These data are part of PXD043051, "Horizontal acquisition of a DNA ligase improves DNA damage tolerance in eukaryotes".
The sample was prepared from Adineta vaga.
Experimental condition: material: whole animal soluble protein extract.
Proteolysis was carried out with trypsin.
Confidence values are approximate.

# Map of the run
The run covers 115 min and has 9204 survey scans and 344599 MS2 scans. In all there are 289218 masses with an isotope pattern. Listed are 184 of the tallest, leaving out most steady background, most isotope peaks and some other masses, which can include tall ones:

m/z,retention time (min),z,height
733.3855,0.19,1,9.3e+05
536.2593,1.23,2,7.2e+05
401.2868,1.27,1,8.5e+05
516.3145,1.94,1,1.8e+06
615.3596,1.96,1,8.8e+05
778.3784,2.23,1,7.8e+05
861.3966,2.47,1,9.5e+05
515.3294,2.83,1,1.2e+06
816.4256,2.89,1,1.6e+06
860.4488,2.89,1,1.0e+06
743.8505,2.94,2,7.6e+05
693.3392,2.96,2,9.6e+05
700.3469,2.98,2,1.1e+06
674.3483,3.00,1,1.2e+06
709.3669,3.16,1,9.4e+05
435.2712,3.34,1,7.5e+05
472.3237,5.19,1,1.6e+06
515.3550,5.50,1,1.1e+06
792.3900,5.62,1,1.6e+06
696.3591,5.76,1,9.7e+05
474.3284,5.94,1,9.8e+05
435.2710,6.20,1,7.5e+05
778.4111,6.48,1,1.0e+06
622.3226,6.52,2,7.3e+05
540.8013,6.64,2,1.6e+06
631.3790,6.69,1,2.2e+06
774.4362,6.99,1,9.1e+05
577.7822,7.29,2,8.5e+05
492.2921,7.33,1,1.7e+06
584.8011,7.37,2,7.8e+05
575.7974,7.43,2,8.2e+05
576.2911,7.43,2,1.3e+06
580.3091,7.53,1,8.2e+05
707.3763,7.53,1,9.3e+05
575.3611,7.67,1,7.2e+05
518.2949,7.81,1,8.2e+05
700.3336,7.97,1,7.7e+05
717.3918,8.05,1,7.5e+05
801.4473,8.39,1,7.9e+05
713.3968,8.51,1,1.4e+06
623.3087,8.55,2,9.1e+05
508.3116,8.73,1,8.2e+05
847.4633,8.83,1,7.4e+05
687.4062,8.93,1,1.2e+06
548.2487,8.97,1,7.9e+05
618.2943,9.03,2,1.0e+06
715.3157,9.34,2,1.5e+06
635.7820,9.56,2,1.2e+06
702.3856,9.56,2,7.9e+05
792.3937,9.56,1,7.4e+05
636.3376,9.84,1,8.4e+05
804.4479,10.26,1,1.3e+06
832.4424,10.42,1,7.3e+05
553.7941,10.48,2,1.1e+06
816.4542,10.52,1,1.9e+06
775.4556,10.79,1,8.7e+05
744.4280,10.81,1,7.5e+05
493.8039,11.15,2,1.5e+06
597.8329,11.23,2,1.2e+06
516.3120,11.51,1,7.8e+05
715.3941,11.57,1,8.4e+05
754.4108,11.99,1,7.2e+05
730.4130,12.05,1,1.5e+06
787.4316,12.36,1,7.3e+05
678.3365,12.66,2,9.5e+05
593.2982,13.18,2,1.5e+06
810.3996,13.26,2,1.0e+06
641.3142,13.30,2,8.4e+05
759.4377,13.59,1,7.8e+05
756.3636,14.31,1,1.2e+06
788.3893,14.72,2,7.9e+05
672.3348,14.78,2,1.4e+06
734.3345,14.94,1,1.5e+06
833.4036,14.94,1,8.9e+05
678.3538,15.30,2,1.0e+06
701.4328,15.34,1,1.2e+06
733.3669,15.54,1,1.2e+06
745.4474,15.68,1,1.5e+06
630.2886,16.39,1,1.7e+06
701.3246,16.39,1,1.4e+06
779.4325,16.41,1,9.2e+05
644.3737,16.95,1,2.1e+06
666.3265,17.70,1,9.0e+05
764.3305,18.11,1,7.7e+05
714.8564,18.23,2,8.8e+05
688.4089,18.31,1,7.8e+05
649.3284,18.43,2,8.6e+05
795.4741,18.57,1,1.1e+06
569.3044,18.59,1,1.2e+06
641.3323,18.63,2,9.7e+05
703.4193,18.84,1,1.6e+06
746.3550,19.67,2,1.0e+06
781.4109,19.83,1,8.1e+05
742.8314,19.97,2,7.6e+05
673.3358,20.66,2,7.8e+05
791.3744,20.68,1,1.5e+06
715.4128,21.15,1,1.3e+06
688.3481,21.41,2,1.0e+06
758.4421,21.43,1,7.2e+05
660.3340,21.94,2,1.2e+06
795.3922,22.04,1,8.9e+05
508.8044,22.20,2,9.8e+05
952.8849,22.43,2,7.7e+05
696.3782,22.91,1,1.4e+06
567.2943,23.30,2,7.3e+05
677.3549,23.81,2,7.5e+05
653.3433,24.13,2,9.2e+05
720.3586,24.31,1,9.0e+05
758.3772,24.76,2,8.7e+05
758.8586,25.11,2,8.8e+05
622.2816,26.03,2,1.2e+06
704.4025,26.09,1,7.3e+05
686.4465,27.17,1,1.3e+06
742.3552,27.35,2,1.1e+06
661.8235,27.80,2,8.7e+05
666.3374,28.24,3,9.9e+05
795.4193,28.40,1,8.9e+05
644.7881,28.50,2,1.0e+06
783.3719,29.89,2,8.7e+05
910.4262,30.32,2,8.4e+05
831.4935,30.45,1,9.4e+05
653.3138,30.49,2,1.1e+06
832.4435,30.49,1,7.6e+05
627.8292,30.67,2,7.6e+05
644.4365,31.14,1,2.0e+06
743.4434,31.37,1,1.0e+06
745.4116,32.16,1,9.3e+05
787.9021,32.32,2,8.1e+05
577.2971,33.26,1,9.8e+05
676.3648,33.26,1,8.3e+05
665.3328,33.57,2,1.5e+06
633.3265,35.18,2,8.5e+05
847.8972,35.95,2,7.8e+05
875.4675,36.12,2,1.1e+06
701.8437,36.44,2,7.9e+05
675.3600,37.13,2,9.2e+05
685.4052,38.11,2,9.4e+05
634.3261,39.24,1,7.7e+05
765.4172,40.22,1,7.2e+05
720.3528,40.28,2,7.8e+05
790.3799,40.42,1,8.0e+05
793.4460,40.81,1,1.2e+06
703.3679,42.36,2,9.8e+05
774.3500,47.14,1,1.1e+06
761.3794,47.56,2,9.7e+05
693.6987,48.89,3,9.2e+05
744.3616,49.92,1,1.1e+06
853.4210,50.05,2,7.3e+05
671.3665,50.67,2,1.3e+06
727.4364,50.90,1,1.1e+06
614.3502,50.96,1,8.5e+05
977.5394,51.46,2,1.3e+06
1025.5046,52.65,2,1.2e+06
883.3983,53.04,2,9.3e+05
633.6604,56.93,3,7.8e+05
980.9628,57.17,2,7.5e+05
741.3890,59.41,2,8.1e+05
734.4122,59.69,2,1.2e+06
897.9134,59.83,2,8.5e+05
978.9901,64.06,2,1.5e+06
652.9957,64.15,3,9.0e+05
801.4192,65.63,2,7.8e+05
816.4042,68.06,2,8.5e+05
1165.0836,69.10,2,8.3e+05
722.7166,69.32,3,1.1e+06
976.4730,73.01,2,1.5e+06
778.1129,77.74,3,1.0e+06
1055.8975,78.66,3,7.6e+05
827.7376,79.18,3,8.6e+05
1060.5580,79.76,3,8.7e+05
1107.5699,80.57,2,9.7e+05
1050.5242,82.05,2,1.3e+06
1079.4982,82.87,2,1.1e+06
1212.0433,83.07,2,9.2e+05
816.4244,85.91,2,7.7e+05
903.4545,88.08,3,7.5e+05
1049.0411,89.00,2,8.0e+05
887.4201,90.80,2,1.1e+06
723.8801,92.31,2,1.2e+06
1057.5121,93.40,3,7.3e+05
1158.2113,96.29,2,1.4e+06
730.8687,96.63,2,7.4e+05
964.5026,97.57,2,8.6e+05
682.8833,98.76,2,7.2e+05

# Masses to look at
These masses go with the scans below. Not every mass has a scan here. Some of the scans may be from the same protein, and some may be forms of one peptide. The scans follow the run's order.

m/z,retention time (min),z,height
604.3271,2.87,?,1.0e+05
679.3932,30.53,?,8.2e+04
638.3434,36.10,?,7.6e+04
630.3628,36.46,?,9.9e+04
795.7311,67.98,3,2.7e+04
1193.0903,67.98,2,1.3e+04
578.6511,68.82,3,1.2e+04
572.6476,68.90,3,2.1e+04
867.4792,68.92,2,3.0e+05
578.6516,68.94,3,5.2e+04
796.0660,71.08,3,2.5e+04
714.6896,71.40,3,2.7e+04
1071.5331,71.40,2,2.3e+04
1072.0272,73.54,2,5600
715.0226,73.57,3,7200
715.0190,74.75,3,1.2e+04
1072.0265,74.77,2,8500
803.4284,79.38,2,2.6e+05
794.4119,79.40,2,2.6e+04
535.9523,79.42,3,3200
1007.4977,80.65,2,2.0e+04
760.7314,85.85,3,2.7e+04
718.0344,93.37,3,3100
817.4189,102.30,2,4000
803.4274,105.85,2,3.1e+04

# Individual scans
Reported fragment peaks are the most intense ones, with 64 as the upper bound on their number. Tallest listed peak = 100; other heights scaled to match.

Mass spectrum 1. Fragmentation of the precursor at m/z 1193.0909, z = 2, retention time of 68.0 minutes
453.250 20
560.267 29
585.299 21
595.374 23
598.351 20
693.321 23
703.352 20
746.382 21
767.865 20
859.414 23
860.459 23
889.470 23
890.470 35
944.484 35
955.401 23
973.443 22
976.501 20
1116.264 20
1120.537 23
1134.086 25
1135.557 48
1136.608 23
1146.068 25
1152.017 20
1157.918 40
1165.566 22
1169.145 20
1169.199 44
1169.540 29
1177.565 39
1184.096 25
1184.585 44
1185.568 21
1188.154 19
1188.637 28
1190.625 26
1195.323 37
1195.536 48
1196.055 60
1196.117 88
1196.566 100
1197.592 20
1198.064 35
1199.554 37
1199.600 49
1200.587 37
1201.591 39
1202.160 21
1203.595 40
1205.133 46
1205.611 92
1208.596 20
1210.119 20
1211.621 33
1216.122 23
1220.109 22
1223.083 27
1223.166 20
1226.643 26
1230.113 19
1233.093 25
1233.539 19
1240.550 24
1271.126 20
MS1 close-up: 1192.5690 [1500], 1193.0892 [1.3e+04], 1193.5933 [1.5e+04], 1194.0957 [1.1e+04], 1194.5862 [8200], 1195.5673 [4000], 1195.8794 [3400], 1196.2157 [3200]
Fragment matches:
ion	m/z
b6	598.35
b8	860.46
y8	889.47
y20(2+)	1135.56
b10	1136.61
p-18(2+)	1184.10
p-17(2+)	1184.59
Top candidate: DKLGLAFDIYDMNSNGQIDKK (confidence 90%)

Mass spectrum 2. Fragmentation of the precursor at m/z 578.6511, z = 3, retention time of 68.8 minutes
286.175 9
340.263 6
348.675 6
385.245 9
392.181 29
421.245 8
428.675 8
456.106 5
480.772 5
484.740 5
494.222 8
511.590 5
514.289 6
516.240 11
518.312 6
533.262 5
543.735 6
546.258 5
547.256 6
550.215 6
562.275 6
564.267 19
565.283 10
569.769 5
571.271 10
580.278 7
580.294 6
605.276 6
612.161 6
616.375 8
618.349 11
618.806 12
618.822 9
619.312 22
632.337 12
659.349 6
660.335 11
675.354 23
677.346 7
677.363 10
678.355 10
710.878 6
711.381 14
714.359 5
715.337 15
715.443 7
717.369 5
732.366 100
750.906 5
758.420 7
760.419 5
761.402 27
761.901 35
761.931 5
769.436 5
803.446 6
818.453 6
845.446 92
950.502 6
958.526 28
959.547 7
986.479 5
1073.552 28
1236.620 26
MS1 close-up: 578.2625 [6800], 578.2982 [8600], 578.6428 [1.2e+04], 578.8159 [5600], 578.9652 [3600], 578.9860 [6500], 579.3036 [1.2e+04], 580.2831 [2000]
Fragment matches:
ion	m/z
int ITA	286.18
b4	385.25
int IYD	392.18
y10(2+)	618.82
y5	675.35
y12(2+)	710.88
y6-18	714.36
y6-17	715.34
y6	732.37
b7-18	758.42
y13(2+)	761.40
y13(2+) isotope	761.90
y7	845.45
y8	958.53
y9	1073.55
y10	1236.62
Top candidate: VITAIYDLLGEENRK (confidence 99%)

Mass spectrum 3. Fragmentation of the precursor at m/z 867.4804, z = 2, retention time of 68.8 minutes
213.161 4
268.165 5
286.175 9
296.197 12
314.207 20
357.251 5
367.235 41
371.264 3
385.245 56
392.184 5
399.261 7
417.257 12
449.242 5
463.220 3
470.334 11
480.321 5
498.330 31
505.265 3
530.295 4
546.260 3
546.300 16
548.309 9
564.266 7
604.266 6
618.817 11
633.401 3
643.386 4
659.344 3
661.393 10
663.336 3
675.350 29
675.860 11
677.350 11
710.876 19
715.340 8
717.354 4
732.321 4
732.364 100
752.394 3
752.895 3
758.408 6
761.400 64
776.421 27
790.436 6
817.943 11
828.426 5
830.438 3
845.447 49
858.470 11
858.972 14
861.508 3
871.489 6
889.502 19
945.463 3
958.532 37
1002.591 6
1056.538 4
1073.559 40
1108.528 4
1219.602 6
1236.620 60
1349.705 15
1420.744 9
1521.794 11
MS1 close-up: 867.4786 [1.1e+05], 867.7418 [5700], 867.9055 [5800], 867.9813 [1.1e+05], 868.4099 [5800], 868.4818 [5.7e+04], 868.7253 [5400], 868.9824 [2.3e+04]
Same neutral mass as scan 2, at another charge and at about the same time. Recurring here: scan 2's y6, y7, y8, y9, y10, y10(2+), y12(2+) and y13(2+).
Fragment matches:
ion	m/z
b2	213.16
int ITA-18	268.17
int ITA	286.18
b3-18	296.20
b3	314.21
a4	357.25
b4-18	367.24
b4	385.25
int IYD	392.18
int ITAI	399.26
y3	417.26
int TAIY	449.24
int AIYD	463.22
a5	470.33
b5-18	480.32
b5	498.33
int IYDL	505.27
y4	546.30
y10(2+)	618.82
a6	633.40
b6-18	643.39
b6	661.39
y12(2+)	710.88
y6-17	715.34
y6	732.36
y13-18(2+)	752.39
y13-18(2+) isotope	752.90
b7-18	758.41
y13(2+)	761.40
b7	776.42
y14(2+)	817.94
y7-17	828.43
y7	845.45
p-18(2+)	858.47
p-18(2+) isotope	858.97
a8	861.51
b8-18	871.49
b8	889.50
y8	958.53
b9	1002.59
y9-17	1056.54
y9	1073.56
y10-17	1219.60
y10	1236.62
y11	1349.71
y12	1420.74
y13	1521.79
Top candidate: VITAIYDLLGEENRK (confidence 99%)

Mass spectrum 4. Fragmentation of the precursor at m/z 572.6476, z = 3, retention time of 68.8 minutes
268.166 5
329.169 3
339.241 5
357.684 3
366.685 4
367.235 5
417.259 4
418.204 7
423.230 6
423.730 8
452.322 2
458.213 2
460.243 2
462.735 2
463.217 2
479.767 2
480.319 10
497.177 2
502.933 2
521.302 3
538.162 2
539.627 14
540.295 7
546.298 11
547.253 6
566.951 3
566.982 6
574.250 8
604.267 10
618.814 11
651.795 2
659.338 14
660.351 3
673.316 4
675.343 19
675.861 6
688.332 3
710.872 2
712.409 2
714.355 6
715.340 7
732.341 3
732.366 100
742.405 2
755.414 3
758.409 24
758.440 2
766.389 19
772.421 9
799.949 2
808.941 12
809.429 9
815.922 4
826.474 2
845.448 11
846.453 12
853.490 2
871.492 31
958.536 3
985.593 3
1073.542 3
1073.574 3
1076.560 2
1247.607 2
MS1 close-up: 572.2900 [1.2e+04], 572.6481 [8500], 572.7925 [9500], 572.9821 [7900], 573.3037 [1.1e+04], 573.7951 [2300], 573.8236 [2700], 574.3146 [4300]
Relative to scan 2, this peptide measures about 18.01 Da lighter. Shared peaks include scan 2's y5, y6, y7, y8, y9, y10(2+) and y12(2+). Shifted by that mass: scan 2's b4 to 367.24.
Fragment matches:
ion	m/z
int IT[-18.0106]A	268.17
y5-18(2+)	329.17
a4	339.24
y6-18(2+)	357.68
y6(2+)	366.69
b4	367.24
y3	417.26
y7(2+)	423.23
a5	452.32
int AIYD	463.22
y8(2+)	479.77
b5	480.32
y14(3+)	539.63
y4	546.30
p-17(3+)	566.98
y10(2+)	618.81
y5	675.34
y12(2+)	710.87
y6-18	714.36
y6-17	715.34
y6	732.37
b7	758.41
y14(2+)	808.94
y7	845.45
y7 isotope	846.45
b8-18	853.49
b8	871.49
y8	958.54
y9	1073.57
Top candidate: VIT[-18.0106]AIYDLLGEENRK (confidence 85%)

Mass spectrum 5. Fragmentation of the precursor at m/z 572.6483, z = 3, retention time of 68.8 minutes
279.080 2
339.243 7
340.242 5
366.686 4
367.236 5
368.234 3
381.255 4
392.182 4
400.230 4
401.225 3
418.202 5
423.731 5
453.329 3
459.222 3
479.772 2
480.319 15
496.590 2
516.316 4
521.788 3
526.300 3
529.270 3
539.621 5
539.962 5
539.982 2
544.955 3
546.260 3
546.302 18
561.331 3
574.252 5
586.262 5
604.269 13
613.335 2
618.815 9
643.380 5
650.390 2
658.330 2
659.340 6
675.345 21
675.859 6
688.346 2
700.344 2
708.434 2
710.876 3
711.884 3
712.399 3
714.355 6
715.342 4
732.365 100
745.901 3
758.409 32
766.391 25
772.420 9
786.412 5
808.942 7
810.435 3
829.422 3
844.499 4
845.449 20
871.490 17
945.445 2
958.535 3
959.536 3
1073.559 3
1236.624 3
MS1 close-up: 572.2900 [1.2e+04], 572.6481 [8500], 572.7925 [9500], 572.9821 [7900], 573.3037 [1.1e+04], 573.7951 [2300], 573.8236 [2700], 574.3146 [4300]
The same precursor as scan 4 and at about the same time. Shared peaks include scan 4's y6(2+), y7, y8, y8(2+), y9, y10(2+), y12(2+) and y14(2+).
Fragment matches:
ion	m/z
y6(2+)	366.69
b4	367.24
int IYD	392.18
y3-17	400.23
y8(2+)	479.77
b5	480.32
y4-17	529.27
y4	546.30
y10(2+)	618.82
b6	643.38
y5	675.35
y12(2+)	710.88
y6-18	714.36
y6-17	715.34
y6	732.37
b7	758.41
y14(2+)	808.94
y7	845.45
b8	871.49
y8	958.54
y8 isotope	959.54
y9	1073.56
y10	1236.62
Top candidate: VIT[-18.0106]AIYDLLGEENRK (confidence 85%)

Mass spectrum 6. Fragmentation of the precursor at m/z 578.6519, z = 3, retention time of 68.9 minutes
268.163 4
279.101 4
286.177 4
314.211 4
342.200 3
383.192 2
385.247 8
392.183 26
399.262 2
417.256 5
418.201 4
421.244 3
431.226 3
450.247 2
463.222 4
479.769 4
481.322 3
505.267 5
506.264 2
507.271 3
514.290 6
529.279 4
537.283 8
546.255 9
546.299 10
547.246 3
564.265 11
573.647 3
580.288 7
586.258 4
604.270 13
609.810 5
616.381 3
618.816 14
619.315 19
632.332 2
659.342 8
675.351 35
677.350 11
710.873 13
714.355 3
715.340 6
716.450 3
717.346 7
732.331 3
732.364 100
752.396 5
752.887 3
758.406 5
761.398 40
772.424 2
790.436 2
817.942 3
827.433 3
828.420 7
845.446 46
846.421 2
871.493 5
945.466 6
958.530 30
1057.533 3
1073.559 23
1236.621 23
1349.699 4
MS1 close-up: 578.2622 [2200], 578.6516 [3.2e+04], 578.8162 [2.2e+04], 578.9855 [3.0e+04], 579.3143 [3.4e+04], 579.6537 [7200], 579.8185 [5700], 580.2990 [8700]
Same precursor as scan 2 and at about the same time. The peaks in common include that scan's y6, y7, y8, y9, y10, y10(2+), y12(2+) and y13(2+).
Fragment matches:
ion	m/z
int ITA	286.18
b3	314.21
int DLL	342.20
b4	385.25
int IYD	392.18
int ITAI	399.26
y3	417.26
int AIYD	463.22
y8(2+)	479.77
int IYDL	505.27
y4-17	529.28
y9(2+)	537.28
y4	546.30
y10-18(2+)	609.81
y10(2+)	618.82
y10(2+) isotope	619.32
y12(2+)	710.87
y6-18	714.36
y6-17	715.34
y6	732.36
y13-18(2+)	752.40
y13-17(2+)	752.89
b7-18	758.41
y13(2+)	761.40
y14(2+)	817.94
y7-18	827.43
y7-17	828.42
y7	845.45
b8-18	871.49
y8	958.53
y9	1073.56
y10	1236.62
y11	1349.70
Top candidate: VITAIYDLLGEENRK (confidence 99%)

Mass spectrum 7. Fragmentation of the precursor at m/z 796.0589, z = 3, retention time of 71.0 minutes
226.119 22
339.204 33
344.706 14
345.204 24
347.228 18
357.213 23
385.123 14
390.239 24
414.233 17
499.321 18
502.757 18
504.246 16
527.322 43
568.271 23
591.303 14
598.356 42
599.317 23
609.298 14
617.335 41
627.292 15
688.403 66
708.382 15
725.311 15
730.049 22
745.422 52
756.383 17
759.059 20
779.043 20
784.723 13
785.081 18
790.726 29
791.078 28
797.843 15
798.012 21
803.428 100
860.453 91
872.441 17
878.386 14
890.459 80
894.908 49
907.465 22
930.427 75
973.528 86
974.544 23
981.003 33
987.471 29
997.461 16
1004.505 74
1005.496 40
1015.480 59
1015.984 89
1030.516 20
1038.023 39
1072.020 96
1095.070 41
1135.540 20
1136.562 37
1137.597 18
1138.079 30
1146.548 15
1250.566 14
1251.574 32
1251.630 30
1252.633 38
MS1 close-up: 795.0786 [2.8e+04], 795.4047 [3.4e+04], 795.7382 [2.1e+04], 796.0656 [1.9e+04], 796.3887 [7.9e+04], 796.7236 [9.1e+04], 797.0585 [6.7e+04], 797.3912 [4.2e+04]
Relative to scan 1, the neutral mass is about 0.99 Da heavier. Recurring here: that scan's b6 and b8. Shifted by that mass: scan 1's y8 to 890.46.
Fragment matches:
ion	m/z
b2-18	226.12
b3-18	339.20
y6(2+)	344.71
b3	357.21
y3	390.24
b4	414.23
a5	499.32
y9(2+)	502.76
b5	527.32
y10(2+)	568.27
b6	598.36
y6	688.40
b7	745.42
y7	803.43
b8	860.45
y8-18	872.44
b16(2+)	878.39
y8	890.46
y15(2+)	894.91
y16(2+)	930.43
b9	973.53
y9-17	987.47
y9	1004.51
y18(2+)	1015.48
y18(2+) isotope	1015.98
y19(2+)	1072.02
y10	1135.54
y11	1250.57
b11	1251.63
b11 isotope	1252.63
Top candidate: DKLGLAFDIYDMNSN[+0.9840]GQIDKK (confidence 99%)

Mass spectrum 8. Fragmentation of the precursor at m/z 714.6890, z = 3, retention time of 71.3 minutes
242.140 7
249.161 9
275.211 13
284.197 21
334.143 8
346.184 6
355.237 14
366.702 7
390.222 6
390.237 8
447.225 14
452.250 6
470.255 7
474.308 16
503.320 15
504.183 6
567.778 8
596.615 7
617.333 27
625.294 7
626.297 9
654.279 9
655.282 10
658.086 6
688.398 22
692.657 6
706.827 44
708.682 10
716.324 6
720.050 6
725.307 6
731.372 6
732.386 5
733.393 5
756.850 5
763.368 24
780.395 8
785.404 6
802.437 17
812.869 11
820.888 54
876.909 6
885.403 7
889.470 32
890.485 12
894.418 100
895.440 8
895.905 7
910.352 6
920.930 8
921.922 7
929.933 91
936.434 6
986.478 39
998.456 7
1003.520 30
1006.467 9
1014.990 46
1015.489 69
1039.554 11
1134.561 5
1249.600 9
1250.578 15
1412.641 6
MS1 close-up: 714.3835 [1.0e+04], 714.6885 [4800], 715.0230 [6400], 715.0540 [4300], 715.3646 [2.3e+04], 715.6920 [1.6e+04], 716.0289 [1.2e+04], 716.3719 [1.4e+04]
Against scan 1, this peptide measures about 243.12 Da lighter. Recurring here: that scan's y8. Moved by the same mass: scan 1's b6 to 355.24 (b4 here), b8 to 617.33 (b6 here).
Fragment matches:
ion	m/z
y2	275.21
b3	284.20
int AFD	334.14
b4	355.24
y3	390.24
int LAFD	447.23
y4	503.32
y10(2+)	567.78
b6	617.33
y11(2+)	625.29
y6	688.40
y12(2+)	706.83
p-18(3+)	708.68
y13(2+)	763.37
y7-17	785.40
y7	802.44
y14(2+)	820.89
y15-18(2+)	885.40
y8	889.47
y15(2+)	894.42
y16-18(2+)	920.93
y16(2+)	929.93
y17(2+)	986.48
y9	1003.52
y18-17(2+)	1006.47
y18(2+)	1014.99
y18(2+) isotope	1015.49
y10	1134.56
y11	1249.60
y12	1412.64
Top candidate: LGLAFDIYDMNSNGQIDKK (confidence 99%)

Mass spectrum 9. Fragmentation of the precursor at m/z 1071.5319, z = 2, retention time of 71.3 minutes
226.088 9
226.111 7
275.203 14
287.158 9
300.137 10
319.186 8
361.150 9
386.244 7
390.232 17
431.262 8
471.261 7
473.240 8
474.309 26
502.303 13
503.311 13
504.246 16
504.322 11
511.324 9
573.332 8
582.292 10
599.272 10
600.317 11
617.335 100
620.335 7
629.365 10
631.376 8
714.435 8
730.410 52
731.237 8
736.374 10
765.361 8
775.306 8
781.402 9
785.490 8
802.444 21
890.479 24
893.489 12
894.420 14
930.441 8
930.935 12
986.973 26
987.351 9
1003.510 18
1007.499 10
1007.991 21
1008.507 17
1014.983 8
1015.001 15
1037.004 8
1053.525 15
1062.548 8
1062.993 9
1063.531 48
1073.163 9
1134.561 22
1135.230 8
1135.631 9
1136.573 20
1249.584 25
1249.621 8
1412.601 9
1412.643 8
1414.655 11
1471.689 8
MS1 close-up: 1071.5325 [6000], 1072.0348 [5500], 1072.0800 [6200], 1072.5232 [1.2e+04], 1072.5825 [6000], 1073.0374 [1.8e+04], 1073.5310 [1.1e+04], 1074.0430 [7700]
The same neutral mass as scan 8, in a different charge state and at about the same time. Recurring here: that scan's y4, y7, y9, y10, y11, y12, y15(2+) and y18(2+).
Fragment matches:
ion	m/z
y2	275.20
y3	390.23
a5	474.31
b5	502.30
y4	503.31
b6	617.34
y5	631.38
b7	730.41
y7	802.44
b8	893.49
y15(2+)	894.42
y9	1003.51
b9	1008.51
y18(2+)	1014.98
y10	1134.56
y11	1249.58
y12	1412.64
Top candidate: LGLAFDIYDMNSNGQIDKK (confidence 99%)

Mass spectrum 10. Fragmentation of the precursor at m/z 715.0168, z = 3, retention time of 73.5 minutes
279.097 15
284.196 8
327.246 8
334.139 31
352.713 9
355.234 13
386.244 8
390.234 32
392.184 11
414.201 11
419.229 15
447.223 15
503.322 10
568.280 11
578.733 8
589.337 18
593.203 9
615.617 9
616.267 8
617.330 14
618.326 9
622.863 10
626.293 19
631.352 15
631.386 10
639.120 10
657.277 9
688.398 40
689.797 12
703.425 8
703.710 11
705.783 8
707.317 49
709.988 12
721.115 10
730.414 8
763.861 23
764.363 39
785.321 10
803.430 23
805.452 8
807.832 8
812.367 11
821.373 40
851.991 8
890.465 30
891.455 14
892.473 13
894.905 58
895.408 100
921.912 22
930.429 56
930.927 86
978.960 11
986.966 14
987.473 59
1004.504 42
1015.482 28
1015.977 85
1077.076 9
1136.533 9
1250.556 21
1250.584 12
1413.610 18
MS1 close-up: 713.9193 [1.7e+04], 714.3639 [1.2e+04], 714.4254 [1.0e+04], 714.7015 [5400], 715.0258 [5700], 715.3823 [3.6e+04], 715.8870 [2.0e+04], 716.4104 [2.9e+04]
Compared with scan 9, this peptide measures about 0.98 Da heavier. The peaks in common include scan 9's b6, b7, y3, y4 and y5. Shifted by that mass, divided by the ion's charge: that scan's y7 to 803.43, y9 to 1004.50, y11 to 1250.56, y12 to 1413.61, y15(2+) to 894.91.
Fragment matches:
ion	m/z
int YD	279.10
b3	284.20
int AFD	334.14
b4	355.23
y3	390.23
int DIY	392.18
int N[+0.9840]GQI	414.20
int LAFD	447.22
y4	503.32
y10(2+)	568.28
a6	589.34
b6	617.33
y5	631.39
y6	688.40
y12(2+)	707.32
b7	730.41
y13(2+)	763.86
y13(2+) isotope	764.36
y7	803.43
y14-18(2+)	812.37
y14(2+)	821.37
y8	890.47
y15(2+)	894.91
y15(2+) isotope	895.41
y16-17(2+)	921.91
y16(2+)	930.43
y16(2+) isotope	930.93
y17(2+)	986.97
y9-17	987.47
y9	1004.50
y18(2+)	1015.48
y11	1250.56
y12	1413.61
Top candidate: LGLAFDIYDMNSN[+0.9840]GQIDKK (confidence 99%)

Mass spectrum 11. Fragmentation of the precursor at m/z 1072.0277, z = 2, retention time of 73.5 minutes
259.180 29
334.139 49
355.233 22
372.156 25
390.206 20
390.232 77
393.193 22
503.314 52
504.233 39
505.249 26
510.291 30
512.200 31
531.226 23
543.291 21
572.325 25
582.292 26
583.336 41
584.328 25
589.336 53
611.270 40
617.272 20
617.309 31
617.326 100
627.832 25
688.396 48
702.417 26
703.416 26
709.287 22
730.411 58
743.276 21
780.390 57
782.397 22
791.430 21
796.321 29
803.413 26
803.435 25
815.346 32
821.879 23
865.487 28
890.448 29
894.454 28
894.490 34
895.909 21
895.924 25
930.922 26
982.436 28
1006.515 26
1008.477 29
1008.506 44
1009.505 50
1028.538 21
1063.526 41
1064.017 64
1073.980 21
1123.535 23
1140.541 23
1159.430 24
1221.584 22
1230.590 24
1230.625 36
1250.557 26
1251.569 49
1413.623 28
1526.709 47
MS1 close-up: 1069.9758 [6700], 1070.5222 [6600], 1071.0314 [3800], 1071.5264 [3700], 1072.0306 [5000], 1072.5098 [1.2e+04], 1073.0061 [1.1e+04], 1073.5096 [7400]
Same neutral mass as scan 10, in a different charge state and at about the same time. Recurring here: scan 10's b6, b7, y3, y4, y6, y8, y11 and y12.
Fragment matches:
ion	m/z
int AFD	334.14
b4	355.23
y3	390.23
y4	503.31
a6	589.34
y11-17(2+)	617.27
b6	617.33
y6	688.40
a7	702.42
b7	730.41
y8	890.45
b9	1008.51
b9 isotope	1009.51
y11	1250.56
y12	1413.62
y13	1526.71
Top candidate: LGLAFDIYDMNSN[+0.9840]GQIDKK (confidence 98%)

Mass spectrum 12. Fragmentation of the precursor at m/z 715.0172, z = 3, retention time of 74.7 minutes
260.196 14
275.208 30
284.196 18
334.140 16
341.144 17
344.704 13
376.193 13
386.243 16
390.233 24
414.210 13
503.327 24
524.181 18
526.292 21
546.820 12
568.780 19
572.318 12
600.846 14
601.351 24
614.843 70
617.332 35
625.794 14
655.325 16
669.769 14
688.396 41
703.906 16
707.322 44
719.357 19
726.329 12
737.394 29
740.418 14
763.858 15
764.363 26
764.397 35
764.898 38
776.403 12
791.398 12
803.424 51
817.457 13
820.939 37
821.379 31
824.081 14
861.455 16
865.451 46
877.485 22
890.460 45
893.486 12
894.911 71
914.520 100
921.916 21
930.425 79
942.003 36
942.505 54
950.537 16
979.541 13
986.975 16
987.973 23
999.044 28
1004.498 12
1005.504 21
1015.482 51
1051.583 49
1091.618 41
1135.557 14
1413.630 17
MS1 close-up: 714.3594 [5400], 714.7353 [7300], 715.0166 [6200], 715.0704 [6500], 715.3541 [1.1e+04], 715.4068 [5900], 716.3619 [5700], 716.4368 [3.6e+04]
Same precursor as scan 10. Shared peaks include that scan's y12, y12(2+), y13(2+), y14(2+), y15(2+), y16(2+), y17(2+) and y18(2+).
Fragment matches:
ion	m/z
y2	275.21
b3	284.20
int AFD	334.14
y6(2+)	344.70
y3	390.23
y4	503.33
int YDMN	524.18
b6	617.33
y11(2+)	625.79
y6	688.40
y12(2+)	707.32
y13(2+)	763.86
y13(2+) isotope	764.36
y7	803.42
y14(2+)	821.38
y8	890.46
b8	893.49
y15(2+)	894.91
y16-17(2+)	921.92
y16(2+)	930.43
y17(2+)	986.98
y9	1004.50
y18(2+)	1015.48
y10	1135.56
y12	1413.63
Top candidate: LGLAFDIYDMNSN[+0.9840]GQIDKK (confidence 99%)

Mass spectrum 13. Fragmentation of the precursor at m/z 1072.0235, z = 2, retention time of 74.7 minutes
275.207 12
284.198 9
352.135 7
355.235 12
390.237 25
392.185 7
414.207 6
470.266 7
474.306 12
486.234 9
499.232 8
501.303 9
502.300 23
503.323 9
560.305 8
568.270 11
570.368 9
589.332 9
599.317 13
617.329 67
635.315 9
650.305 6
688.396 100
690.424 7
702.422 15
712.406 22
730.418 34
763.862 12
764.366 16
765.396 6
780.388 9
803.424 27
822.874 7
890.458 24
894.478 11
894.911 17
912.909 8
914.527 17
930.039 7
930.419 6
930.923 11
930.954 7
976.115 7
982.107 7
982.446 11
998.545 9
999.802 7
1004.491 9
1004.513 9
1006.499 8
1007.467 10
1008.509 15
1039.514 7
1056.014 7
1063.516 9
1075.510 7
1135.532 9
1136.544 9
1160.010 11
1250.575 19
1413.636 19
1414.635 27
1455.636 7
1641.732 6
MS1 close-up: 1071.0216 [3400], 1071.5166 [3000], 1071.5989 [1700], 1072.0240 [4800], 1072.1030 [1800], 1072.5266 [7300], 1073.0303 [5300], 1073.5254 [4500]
Same neutral mass as scan 12, in a different charge state and at about the same time. Shared peaks include that scan's y7, y8, y9, y10, y12, y13(2+), y15(2+) and y16(2+).
Fragment matches:
ion	m/z
y2	275.21
b3	284.20
b4	355.24
y3	390.24
a5	474.31
b5	502.30
y4	503.32
y10(2+)	568.27
a6	589.33
b6-18	599.32
b6	617.33
y6	688.40
a7	702.42
b7-18	712.41
b7	730.42
y13(2+)	763.86
y13(2+) isotope	764.37
y7	803.42
y8	890.46
y15(2+)	894.91
y16(2+)	930.42
y16(2+) isotope	930.92
y9	1004.49
b9	1008.51
p-17(2+)	1063.52
y10	1135.53
y10 isotope	1136.54
y11	1250.58
y12	1413.64
y12 isotope	1414.64
b13	1455.64
y14	1641.73
Top candidate: LGLAFDIYDMNSN[+0.9840]GQIDKK (confidence 99%)

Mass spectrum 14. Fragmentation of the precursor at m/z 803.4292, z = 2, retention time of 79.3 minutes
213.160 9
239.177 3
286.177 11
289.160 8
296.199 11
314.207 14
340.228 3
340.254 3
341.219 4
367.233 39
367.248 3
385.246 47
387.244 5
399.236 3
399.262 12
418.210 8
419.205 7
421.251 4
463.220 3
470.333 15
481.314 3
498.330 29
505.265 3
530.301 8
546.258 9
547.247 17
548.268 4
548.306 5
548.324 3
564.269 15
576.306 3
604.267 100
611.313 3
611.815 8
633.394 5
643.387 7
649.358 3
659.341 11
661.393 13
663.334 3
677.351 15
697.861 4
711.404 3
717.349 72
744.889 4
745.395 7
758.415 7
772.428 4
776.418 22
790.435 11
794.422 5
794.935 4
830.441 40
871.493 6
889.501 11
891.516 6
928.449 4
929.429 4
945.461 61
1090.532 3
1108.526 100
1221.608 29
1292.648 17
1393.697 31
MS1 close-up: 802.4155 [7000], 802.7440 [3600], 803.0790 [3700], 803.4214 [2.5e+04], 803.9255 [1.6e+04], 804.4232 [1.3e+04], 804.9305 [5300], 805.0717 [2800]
Relative to scan 2, this peptide measures about 128.09 Da lighter. Recurring here: that scan's b4. Shifted by that mass: scan 2's y6 to 604.27 (y5 here), y7 to 717.35 (y6 here), y8 to 830.44 (y7 here), y9 to 945.46 (y8 here), y10 to 1108.53 (y9 here).
Fragment matches:
ion	m/z
b2	213.16
int ITA	286.18
y2	289.16
b3-18	296.20
b3	314.21
b4-18	367.23
b4	385.25
int ITAI	399.26
y3	418.21
int AIYD	463.22
a5	470.33
b5	498.33
int IYDL	505.27
y9-17(2+)	546.26
y4	547.25
y5	604.27
y10(2+)	611.31
a6	633.39
b6-18	643.39
b6	661.39
y6	717.35
y13-18(2+)	744.89
y13-18(2+) isotope	745.40
b7-18	758.42
b7	776.42
p-18(2+)	794.42
y7	830.44
b8-18	871.49
b8	889.50
y8-17	928.45
y8	945.46
y9-18	1090.53
y9	1108.53
y10	1221.61
y11	1292.65
y12	1393.70
Top candidate: VITAIYDLLGEENR (confidence 99%)

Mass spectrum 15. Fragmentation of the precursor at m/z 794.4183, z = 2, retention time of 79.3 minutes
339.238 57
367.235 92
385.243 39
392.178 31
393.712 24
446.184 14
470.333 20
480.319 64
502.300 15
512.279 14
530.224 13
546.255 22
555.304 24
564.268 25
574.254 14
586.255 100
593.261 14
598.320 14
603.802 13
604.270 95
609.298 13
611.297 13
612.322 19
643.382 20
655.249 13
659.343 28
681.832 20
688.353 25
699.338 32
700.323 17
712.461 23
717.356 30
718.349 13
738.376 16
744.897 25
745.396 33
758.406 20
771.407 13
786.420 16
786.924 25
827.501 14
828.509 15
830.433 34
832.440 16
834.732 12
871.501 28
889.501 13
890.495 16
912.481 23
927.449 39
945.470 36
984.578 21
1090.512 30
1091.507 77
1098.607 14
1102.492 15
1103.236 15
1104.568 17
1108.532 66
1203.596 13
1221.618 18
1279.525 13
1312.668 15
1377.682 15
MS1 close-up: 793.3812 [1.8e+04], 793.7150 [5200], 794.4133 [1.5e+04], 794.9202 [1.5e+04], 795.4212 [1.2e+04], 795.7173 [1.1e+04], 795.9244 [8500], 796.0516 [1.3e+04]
Relative to scan 14, this peptide measures about 18.02 Da lighter. Shared peaks include scan 14's y5, y6, y7, y8, y9 and y10. Moved by the same mass: scan 14's b5 to 480.32, b6 to 643.38, b7 to 758.41.
Fragment matches:
ion	m/z
a4	339.24
b4	367.24
b5	480.32
y4-17	530.22
y9-17(2+)	546.26
y5-18	586.26
y5	604.27
b6	643.38
y12(2+)	688.35
y6-18	699.34
y6-17	700.32
y6	717.36
y13(2+)	744.90
y13(2+) isotope	745.40
b7	758.41
y7	830.43
b8	871.50
y8-18	927.45
y8	945.47
b9	984.58
y9-18	1090.51
y9-17	1091.51
y9	1108.53
y10-18	1203.60
y10	1221.62
Top candidate: VIT[-18.0106]AIYDLLGEENR (confidence 80%)

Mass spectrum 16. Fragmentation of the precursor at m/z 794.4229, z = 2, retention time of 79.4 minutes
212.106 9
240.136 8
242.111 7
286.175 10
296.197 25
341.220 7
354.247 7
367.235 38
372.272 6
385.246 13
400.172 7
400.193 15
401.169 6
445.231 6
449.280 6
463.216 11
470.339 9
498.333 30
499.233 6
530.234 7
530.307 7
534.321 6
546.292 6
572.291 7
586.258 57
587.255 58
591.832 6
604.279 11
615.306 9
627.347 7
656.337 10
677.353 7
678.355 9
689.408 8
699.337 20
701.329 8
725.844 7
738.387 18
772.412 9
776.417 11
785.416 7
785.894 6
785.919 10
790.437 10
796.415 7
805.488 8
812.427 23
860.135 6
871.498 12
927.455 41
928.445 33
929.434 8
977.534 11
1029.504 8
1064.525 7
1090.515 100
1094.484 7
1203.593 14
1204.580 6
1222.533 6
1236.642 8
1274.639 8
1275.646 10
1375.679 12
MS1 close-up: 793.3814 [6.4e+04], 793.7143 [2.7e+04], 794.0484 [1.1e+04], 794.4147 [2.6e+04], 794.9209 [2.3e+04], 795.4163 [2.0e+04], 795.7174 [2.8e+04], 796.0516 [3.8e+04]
Compared with scan 14, the neutral mass is about 18.01 Da lighter. Recurring here: that scan's b4, b5 and b7. Moved by the same mass: that scan's y3 to 400.19, y5 to 586.26, y6 to 699.34, y7 to 812.43, y8 to 927.46.
Fragment matches:
ion	m/z
int ITA	286.18
b3-18	296.20
b4-18	367.24
b4	385.25
y3	400.19
int AIYD	463.22
b5	498.33
y5	586.26
y6	699.34
b7	776.42
p-18(2+)	785.42
p-17(2+)	785.92
y7	812.43
b8-18	871.50
y8	927.46
y9	1090.52
y10	1203.59
y11	1274.64
y11 isotope	1275.65
y12	1375.68
Top candidate: VITAIYDLLGEE[-18.0106]NR (confidence 75%) or VITAIYDLLGE[-18.0106]ENR (confidence 10%)

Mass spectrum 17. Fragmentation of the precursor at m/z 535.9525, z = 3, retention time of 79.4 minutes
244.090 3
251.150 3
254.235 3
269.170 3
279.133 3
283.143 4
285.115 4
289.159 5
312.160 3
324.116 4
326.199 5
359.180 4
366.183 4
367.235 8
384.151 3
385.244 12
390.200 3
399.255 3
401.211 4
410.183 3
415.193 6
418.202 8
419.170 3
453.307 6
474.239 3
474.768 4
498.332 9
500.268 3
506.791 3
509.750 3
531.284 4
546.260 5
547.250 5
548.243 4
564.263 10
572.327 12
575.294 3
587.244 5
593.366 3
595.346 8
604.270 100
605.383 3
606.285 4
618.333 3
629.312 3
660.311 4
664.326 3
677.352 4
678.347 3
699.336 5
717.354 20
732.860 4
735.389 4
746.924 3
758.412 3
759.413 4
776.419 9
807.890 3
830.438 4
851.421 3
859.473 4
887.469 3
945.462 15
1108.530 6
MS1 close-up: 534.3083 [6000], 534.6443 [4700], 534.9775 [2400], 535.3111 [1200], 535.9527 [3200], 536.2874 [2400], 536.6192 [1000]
Same neutral mass as scan 14, in a different charge state and at about the same time. Recurring here: that scan's y2, y3, y4, y5, y6, y7, y8 and y9.
Fragment matches:
ion	m/z
y2	289.16
y6(2+)	359.18
b4-18	367.24
b4	385.24
y3	418.20
b5	498.33
y9-17(2+)	546.26
y4	547.25
y5-17	587.24
y5	604.27
y6-18	699.34
y6	717.35
b7-18	758.41
b7	776.42
y7	830.44
y8	945.46
y9	1108.53
Top candidate: VITAIYDLLGEENR (confidence 99%)

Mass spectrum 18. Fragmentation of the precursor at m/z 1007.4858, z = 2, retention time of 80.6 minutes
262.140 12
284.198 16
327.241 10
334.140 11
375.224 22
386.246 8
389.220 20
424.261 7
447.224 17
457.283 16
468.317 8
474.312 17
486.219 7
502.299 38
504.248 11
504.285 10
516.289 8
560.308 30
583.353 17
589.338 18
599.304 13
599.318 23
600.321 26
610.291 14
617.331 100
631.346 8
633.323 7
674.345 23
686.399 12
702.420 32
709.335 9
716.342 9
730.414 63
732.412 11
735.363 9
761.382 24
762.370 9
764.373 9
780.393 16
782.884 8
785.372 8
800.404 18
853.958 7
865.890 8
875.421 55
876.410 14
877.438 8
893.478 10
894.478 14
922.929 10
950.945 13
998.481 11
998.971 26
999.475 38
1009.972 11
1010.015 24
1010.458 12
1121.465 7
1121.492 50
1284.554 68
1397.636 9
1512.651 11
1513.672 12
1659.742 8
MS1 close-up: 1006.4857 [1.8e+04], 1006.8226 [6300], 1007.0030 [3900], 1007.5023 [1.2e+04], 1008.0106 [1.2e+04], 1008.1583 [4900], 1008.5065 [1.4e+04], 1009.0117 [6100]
Against scan 8, this peptide measures about 128.09 Da lighter. Recurring here: scan 8's b3 and b6. Moved by the same mass: scan 8's y4 to 375.22 (y3 here), y6 to 560.31 (y5 here), y7 to 674.35 (y6 here), y8 to 761.38 (y7 here), y9 to 875.42 (y8 here).
Fragment matches:
ion	m/z
y2	262.14
b3	284.20
int AFD	334.14
y3	375.22
int GLAF	389.22
int LAFD	447.22
b5	502.30
y5	560.31
a6	589.34
b6-18	599.32
b6	617.33
y6	674.35
a7	702.42
b7	730.41
y7	761.38
y15(2+)	865.89
y8	875.42
b8	893.48
y17(2+)	950.95
p-18(2+)	998.48
p-17(2+)	998.97
p-17(2+) isotope	999.48
y10	1121.49
y11	1284.55
y12	1397.64
y13	1512.65
y14	1659.74
Top candidate: LGLAFDIYDMNSNGQIDK (confidence 99%)

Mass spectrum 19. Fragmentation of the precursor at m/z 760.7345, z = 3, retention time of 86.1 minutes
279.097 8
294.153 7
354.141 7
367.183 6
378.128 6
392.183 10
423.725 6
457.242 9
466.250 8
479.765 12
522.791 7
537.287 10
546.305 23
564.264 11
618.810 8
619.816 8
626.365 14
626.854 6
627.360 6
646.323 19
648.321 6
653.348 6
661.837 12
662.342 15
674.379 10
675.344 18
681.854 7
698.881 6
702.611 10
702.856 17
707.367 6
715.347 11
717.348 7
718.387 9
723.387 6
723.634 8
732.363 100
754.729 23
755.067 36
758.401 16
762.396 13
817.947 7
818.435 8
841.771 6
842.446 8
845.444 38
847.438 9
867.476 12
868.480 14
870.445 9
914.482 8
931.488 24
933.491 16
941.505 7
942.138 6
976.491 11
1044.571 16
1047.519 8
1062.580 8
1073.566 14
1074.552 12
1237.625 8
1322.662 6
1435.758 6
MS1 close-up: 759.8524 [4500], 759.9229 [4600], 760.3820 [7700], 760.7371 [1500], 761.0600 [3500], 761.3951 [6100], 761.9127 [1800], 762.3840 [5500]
Against scan 3, the neutral mass is about 546.24 Da heavier. The peaks in common include scan 3's y4, y6, y7, y9, y10(2+) and y14(2+). Moved by the same mass: scan 3's b4 to 931.49 (b8 here), b5 to 1044.57 (b9 here), b7 to 1322.66 (b11 here), b8 to 1435.76 (b12 here).
Fragment matches:
ion	m/z
int YD	279.10
int IYD	392.18
b8-18(2+)	457.24
b8(2+)	466.25
y8(2+)	479.77
b9(2+)	522.79
y9(2+)	537.29
y4	546.31
y10(2+)	618.81
b5	646.32
b11(2+)	661.84
b11(2+) isotope	662.34
y5	675.34
y6-17	715.35
b12(2+)	718.39
y6	732.36
p-18(3+)	754.73
p-17(3+)	755.07
y14(2+)	817.95
b7-18	842.45
y7	845.44
y15(2+)	867.48
b8-17	914.48
b8	931.49
y8-17	941.51
b9	1044.57
y9	1073.57
b11	1322.66
b12	1435.76
Top candidate: EMTK[+57.0215]VITAIYDLLGEENRK (confidence 65%)

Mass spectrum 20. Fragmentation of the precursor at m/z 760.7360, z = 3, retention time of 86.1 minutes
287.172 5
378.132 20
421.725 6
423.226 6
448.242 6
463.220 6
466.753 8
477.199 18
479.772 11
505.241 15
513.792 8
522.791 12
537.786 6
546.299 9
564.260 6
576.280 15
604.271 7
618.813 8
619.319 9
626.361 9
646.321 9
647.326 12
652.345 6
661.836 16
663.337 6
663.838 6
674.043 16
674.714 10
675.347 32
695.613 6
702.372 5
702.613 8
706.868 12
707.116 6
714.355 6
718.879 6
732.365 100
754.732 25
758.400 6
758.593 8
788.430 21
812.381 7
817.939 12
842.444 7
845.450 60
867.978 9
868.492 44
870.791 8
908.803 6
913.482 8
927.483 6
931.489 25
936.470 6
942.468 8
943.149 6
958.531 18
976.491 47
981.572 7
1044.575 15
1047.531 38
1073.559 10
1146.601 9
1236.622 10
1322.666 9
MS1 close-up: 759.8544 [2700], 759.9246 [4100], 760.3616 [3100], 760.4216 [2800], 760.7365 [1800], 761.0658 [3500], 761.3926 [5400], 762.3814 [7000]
Relative to scan 3, this peptide measures about 546.24 Da heavier. The peaks in common include that scan's y4, y6, y7, y8, y9, y10, y10(2+) and y14(2+). Moved by the same mass: that scan's b4 to 931.49 (b8 here), b5 to 1044.58 (b9 here), b7 to 1322.67 (b11 here).
Fragment matches:
ion	m/z
int TK[+57.0215]	287.17
b7-18(2+)	421.73
y7(2+)	423.23
int AIYD	463.22
y8(2+)	479.77
b9-18(2+)	513.79
b9(2+)	522.79
y4	546.30
y10(2+)	618.81
y10(2+) isotope	619.32
b5	646.32
b11(2+)	661.84
y17(3+)	674.04
y5	675.35
y12-17(2+)	702.37
y6-18	714.36
y6	732.37
p-18(3+)	754.73
y14(2+)	817.94
b7-18	842.44
y7	845.45
b8-18	913.48
b8	931.49
y8	958.53
b9	1044.58
y9	1073.56
y10	1236.62
b11	1322.67
Top candidate: EMTK[+57.0215]VITAIYDLLGEENRK (confidence 65%)

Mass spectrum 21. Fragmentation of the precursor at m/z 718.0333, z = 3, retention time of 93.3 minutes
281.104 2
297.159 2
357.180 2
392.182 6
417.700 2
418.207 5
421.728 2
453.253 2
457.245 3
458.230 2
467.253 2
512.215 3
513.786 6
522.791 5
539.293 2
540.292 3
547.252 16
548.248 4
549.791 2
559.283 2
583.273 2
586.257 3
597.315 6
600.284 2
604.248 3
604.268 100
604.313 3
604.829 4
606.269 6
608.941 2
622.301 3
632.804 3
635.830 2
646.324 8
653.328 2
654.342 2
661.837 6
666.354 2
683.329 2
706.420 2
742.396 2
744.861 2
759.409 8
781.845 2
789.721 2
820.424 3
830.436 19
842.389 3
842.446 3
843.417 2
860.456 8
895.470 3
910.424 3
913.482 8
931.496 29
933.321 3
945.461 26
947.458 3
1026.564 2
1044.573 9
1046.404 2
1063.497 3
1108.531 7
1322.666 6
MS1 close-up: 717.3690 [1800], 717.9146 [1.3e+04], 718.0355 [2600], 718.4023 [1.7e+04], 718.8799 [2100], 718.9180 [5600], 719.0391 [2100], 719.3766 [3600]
Against scan 14, this peptide measures about 546.23 Da heavier. Shared peaks include that scan's y3, y5, y7, y8 and y9. Shifted by that mass: scan 14's b2 to 759.41 (b6 here), b3 to 860.46 (b7 here), b4 to 931.50 (b8 here), b5 to 1044.57 (b9 here), b7 to 1322.67 (b11 here).
Fragment matches:
ion	m/z
int IYD	392.18
y3	418.21
b7-18(2+)	421.73
b8-18(2+)	457.25
b9-18(2+)	513.79
b9(2+)	522.79
b4	547.25
y5-18	586.26
y5	604.27
b10(2+)	604.31
b5	646.32
b11-17(2+)	653.33
b11(2+)	661.84
b6	759.41
y7	830.44
b7-18	842.45
b7-17	843.42
b7	860.46
b8-18	913.48
b8	931.50
y8	945.46
b9-18	1026.56
b9	1044.57
y9	1108.53
b11	1322.67
Top candidate: EMTK[+57.0215]VITAIYDLLGEENR (confidence 65%)

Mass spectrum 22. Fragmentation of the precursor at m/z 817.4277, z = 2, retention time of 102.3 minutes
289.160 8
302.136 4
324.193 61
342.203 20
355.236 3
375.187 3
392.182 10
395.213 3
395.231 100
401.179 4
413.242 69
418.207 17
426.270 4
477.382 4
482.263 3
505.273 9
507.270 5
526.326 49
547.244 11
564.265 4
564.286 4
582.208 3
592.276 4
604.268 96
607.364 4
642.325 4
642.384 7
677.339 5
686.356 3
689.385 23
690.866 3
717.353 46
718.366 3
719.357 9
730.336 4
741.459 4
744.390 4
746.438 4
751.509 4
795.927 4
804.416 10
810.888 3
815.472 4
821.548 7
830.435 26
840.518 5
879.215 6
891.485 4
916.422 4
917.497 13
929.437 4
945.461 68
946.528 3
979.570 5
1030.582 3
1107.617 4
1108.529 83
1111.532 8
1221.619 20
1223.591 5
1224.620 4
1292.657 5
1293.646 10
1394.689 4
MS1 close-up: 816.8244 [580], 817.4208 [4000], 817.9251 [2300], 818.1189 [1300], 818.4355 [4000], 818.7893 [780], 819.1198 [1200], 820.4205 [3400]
Relative to scan 14, the neutral mass is about 28.00 Da heavier. Recurring here: that scan's y4, y5, y6, y7, y8, y9, y10 and y11. Shifted by that mass: that scan's b3 to 342.20, b4 to 413.24, b5 to 526.33, b6 to 689.39, b7 to 804.42.
Fragment matches:
ion	m/z
y2	289.16
b3-18	324.19
b3	342.20
int IYD	392.18
b4-18	395.23
y3-17	401.18
b4	413.24
y3	418.21
b5	526.33
y4	547.24
y5	604.27
b6	689.39
y6	717.35
b7	804.42
y7	830.44
b8	917.50
y8	945.46
b9	1030.58
y9	1108.53
y10	1221.62
y11	1292.66
Top candidate: [+27.9949]-VITAIYDLLGEENR (confidence 85%)

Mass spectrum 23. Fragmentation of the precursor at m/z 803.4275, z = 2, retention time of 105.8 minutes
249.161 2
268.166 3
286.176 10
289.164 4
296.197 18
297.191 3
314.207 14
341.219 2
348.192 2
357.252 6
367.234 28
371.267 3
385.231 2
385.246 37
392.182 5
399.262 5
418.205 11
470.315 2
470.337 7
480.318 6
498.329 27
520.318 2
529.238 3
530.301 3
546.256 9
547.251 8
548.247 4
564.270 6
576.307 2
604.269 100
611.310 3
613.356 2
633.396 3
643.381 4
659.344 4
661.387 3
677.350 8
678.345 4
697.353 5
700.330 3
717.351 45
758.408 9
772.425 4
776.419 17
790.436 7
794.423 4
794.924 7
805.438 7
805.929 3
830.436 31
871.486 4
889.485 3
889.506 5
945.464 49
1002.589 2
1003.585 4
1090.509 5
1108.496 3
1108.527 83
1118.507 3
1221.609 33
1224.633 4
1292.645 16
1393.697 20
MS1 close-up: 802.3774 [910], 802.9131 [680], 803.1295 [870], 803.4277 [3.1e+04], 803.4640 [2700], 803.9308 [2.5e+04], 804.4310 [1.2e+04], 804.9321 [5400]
Same precursor as scan 14, but 27 min later. Recurring here: scan 14's y6, y7, y8, y9, y10, y10(2+), y11 and y12.
Fragment matches:
ion	m/z
int ITA-18	268.17
int ITA	286.18
y2	289.16
b3-18	296.20
b3	314.21
int AIY	348.19
a4	357.25
b4-18	367.23
b4	385.25
int IYD	392.18
int ITAI	399.26
y3	418.21
a5	470.34
b5-18	480.32
b5	498.33
y4-18	529.24
y9-17(2+)	546.26
y4	547.25
y5	604.27
y10(2+)	611.31
a6	633.40
b6-18	643.38
b6	661.39
y12(2+)	697.35
y6-17	700.33
y6	717.35
b7-18	758.41
b7	776.42
p-18(2+)	794.42
p-18(2+) isotope	794.92
y7	830.44
b8-18	871.49
b8	889.51
y8	945.46
b9	1002.59
y9-18	1090.51
y9	1108.53
y10	1221.61
y11	1292.65
y12	1393.70
Top candidate: VITAIYDLLGEENR (confidence 99%)

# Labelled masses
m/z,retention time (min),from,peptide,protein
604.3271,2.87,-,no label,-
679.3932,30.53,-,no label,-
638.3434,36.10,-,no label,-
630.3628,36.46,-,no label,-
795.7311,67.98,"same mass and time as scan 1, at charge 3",DKLGLAFDIYDMNSNGQIDKK,EF-hand domain-containing protein (A0A816G1Y3)
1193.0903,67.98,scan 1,DKLGLAFDIYDMNSNGQIDKK,EF-hand domain-containing protein (A0A816G1Y3)
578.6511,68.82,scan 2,VITAIYDLLGEENRK,EF-hand domain-containing protein (A0A816G1Y3)
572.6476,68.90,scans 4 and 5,VIT[-18.0106]AIYDLLGEENRK,EF-hand domain-containing protein (A0A816G1Y3)
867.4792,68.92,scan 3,VITAIYDLLGEENRK,EF-hand domain-containing protein (A0A816G1Y3)
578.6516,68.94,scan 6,VITAIYDLLGEENRK,EF-hand domain-containing protein (A0A816G1Y3)
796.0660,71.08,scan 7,DKLGLAFDIYDMNSN[+0.9840]GQIDKK,EF-hand domain-containing protein (A0A816G1Y3)
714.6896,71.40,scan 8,LGLAFDIYDMNSNGQIDKK,EF-hand domain-containing protein (A0A816G1Y3)
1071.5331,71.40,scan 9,LGLAFDIYDMNSNGQIDKK,EF-hand domain-containing protein (A0A816G1Y3)
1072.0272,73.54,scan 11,LGLAFDIYDMNSN[+0.9840]GQIDKK,EF-hand domain-containing protein (A0A816G1Y3)
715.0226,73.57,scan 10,LGLAFDIYDMNSN[+0.9840]GQIDKK,EF-hand domain-containing protein (A0A816G1Y3)
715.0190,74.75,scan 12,LGLAFDIYDMNSN[+0.9840]GQIDKK,EF-hand domain-containing protein (A0A816G1Y3)
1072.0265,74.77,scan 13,LGLAFDIYDMNSN[+0.9840]GQIDKK,EF-hand domain-containing protein (A0A816G1Y3)
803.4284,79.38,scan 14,VITAIYDLLGEENR,EF-hand domain-containing protein (A0A816G1Y3)
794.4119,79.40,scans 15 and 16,VIT[-18.0106]AIYDLLGEENR (uncertain),"EF-hand domain-containing protein (A0A816G1Y3), if the peptide is right"
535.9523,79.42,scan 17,VITAIYDLLGEENR,EF-hand domain-containing protein (A0A816G1Y3)
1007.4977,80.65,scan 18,LGLAFDIYDMNSNGQIDK,EF-hand domain-containing protein (A0A816G1Y3)
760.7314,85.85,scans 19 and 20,EMTK[+57.0215]VITAIYDLLGEENRK (uncertain),"EF-hand domain-containing protein (A0A816G1Y3), if the peptide is right"
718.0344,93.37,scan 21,EMTK[+57.0215]VITAIYDLLGEENR (uncertain),"EF-hand domain-containing protein (A0A816G1Y3), if the peptide is right"
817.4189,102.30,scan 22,[+27.9949]-VITAIYDLLGEENR,EF-hand domain-containing protein (A0A816G1Y3)
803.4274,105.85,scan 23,VITAIYDLLGEENR,EF-hand domain-containing protein (A0A816G1Y3)

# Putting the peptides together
- Scans 1, 2, 3, 4, 5, 6, 7, 8, 9, 10, 11, 12, 13, 14, 16, 17, 18, 22 and 23: 5 peptides of EF-hand domain-containing protein (XAT740_LOCUS58237, A0A816G1Y3, Adineta ricciae). These scans cover residues 104-124 and 129-143 of its 190 residues. Scans 15, 19, 20 and 21 may belong here too.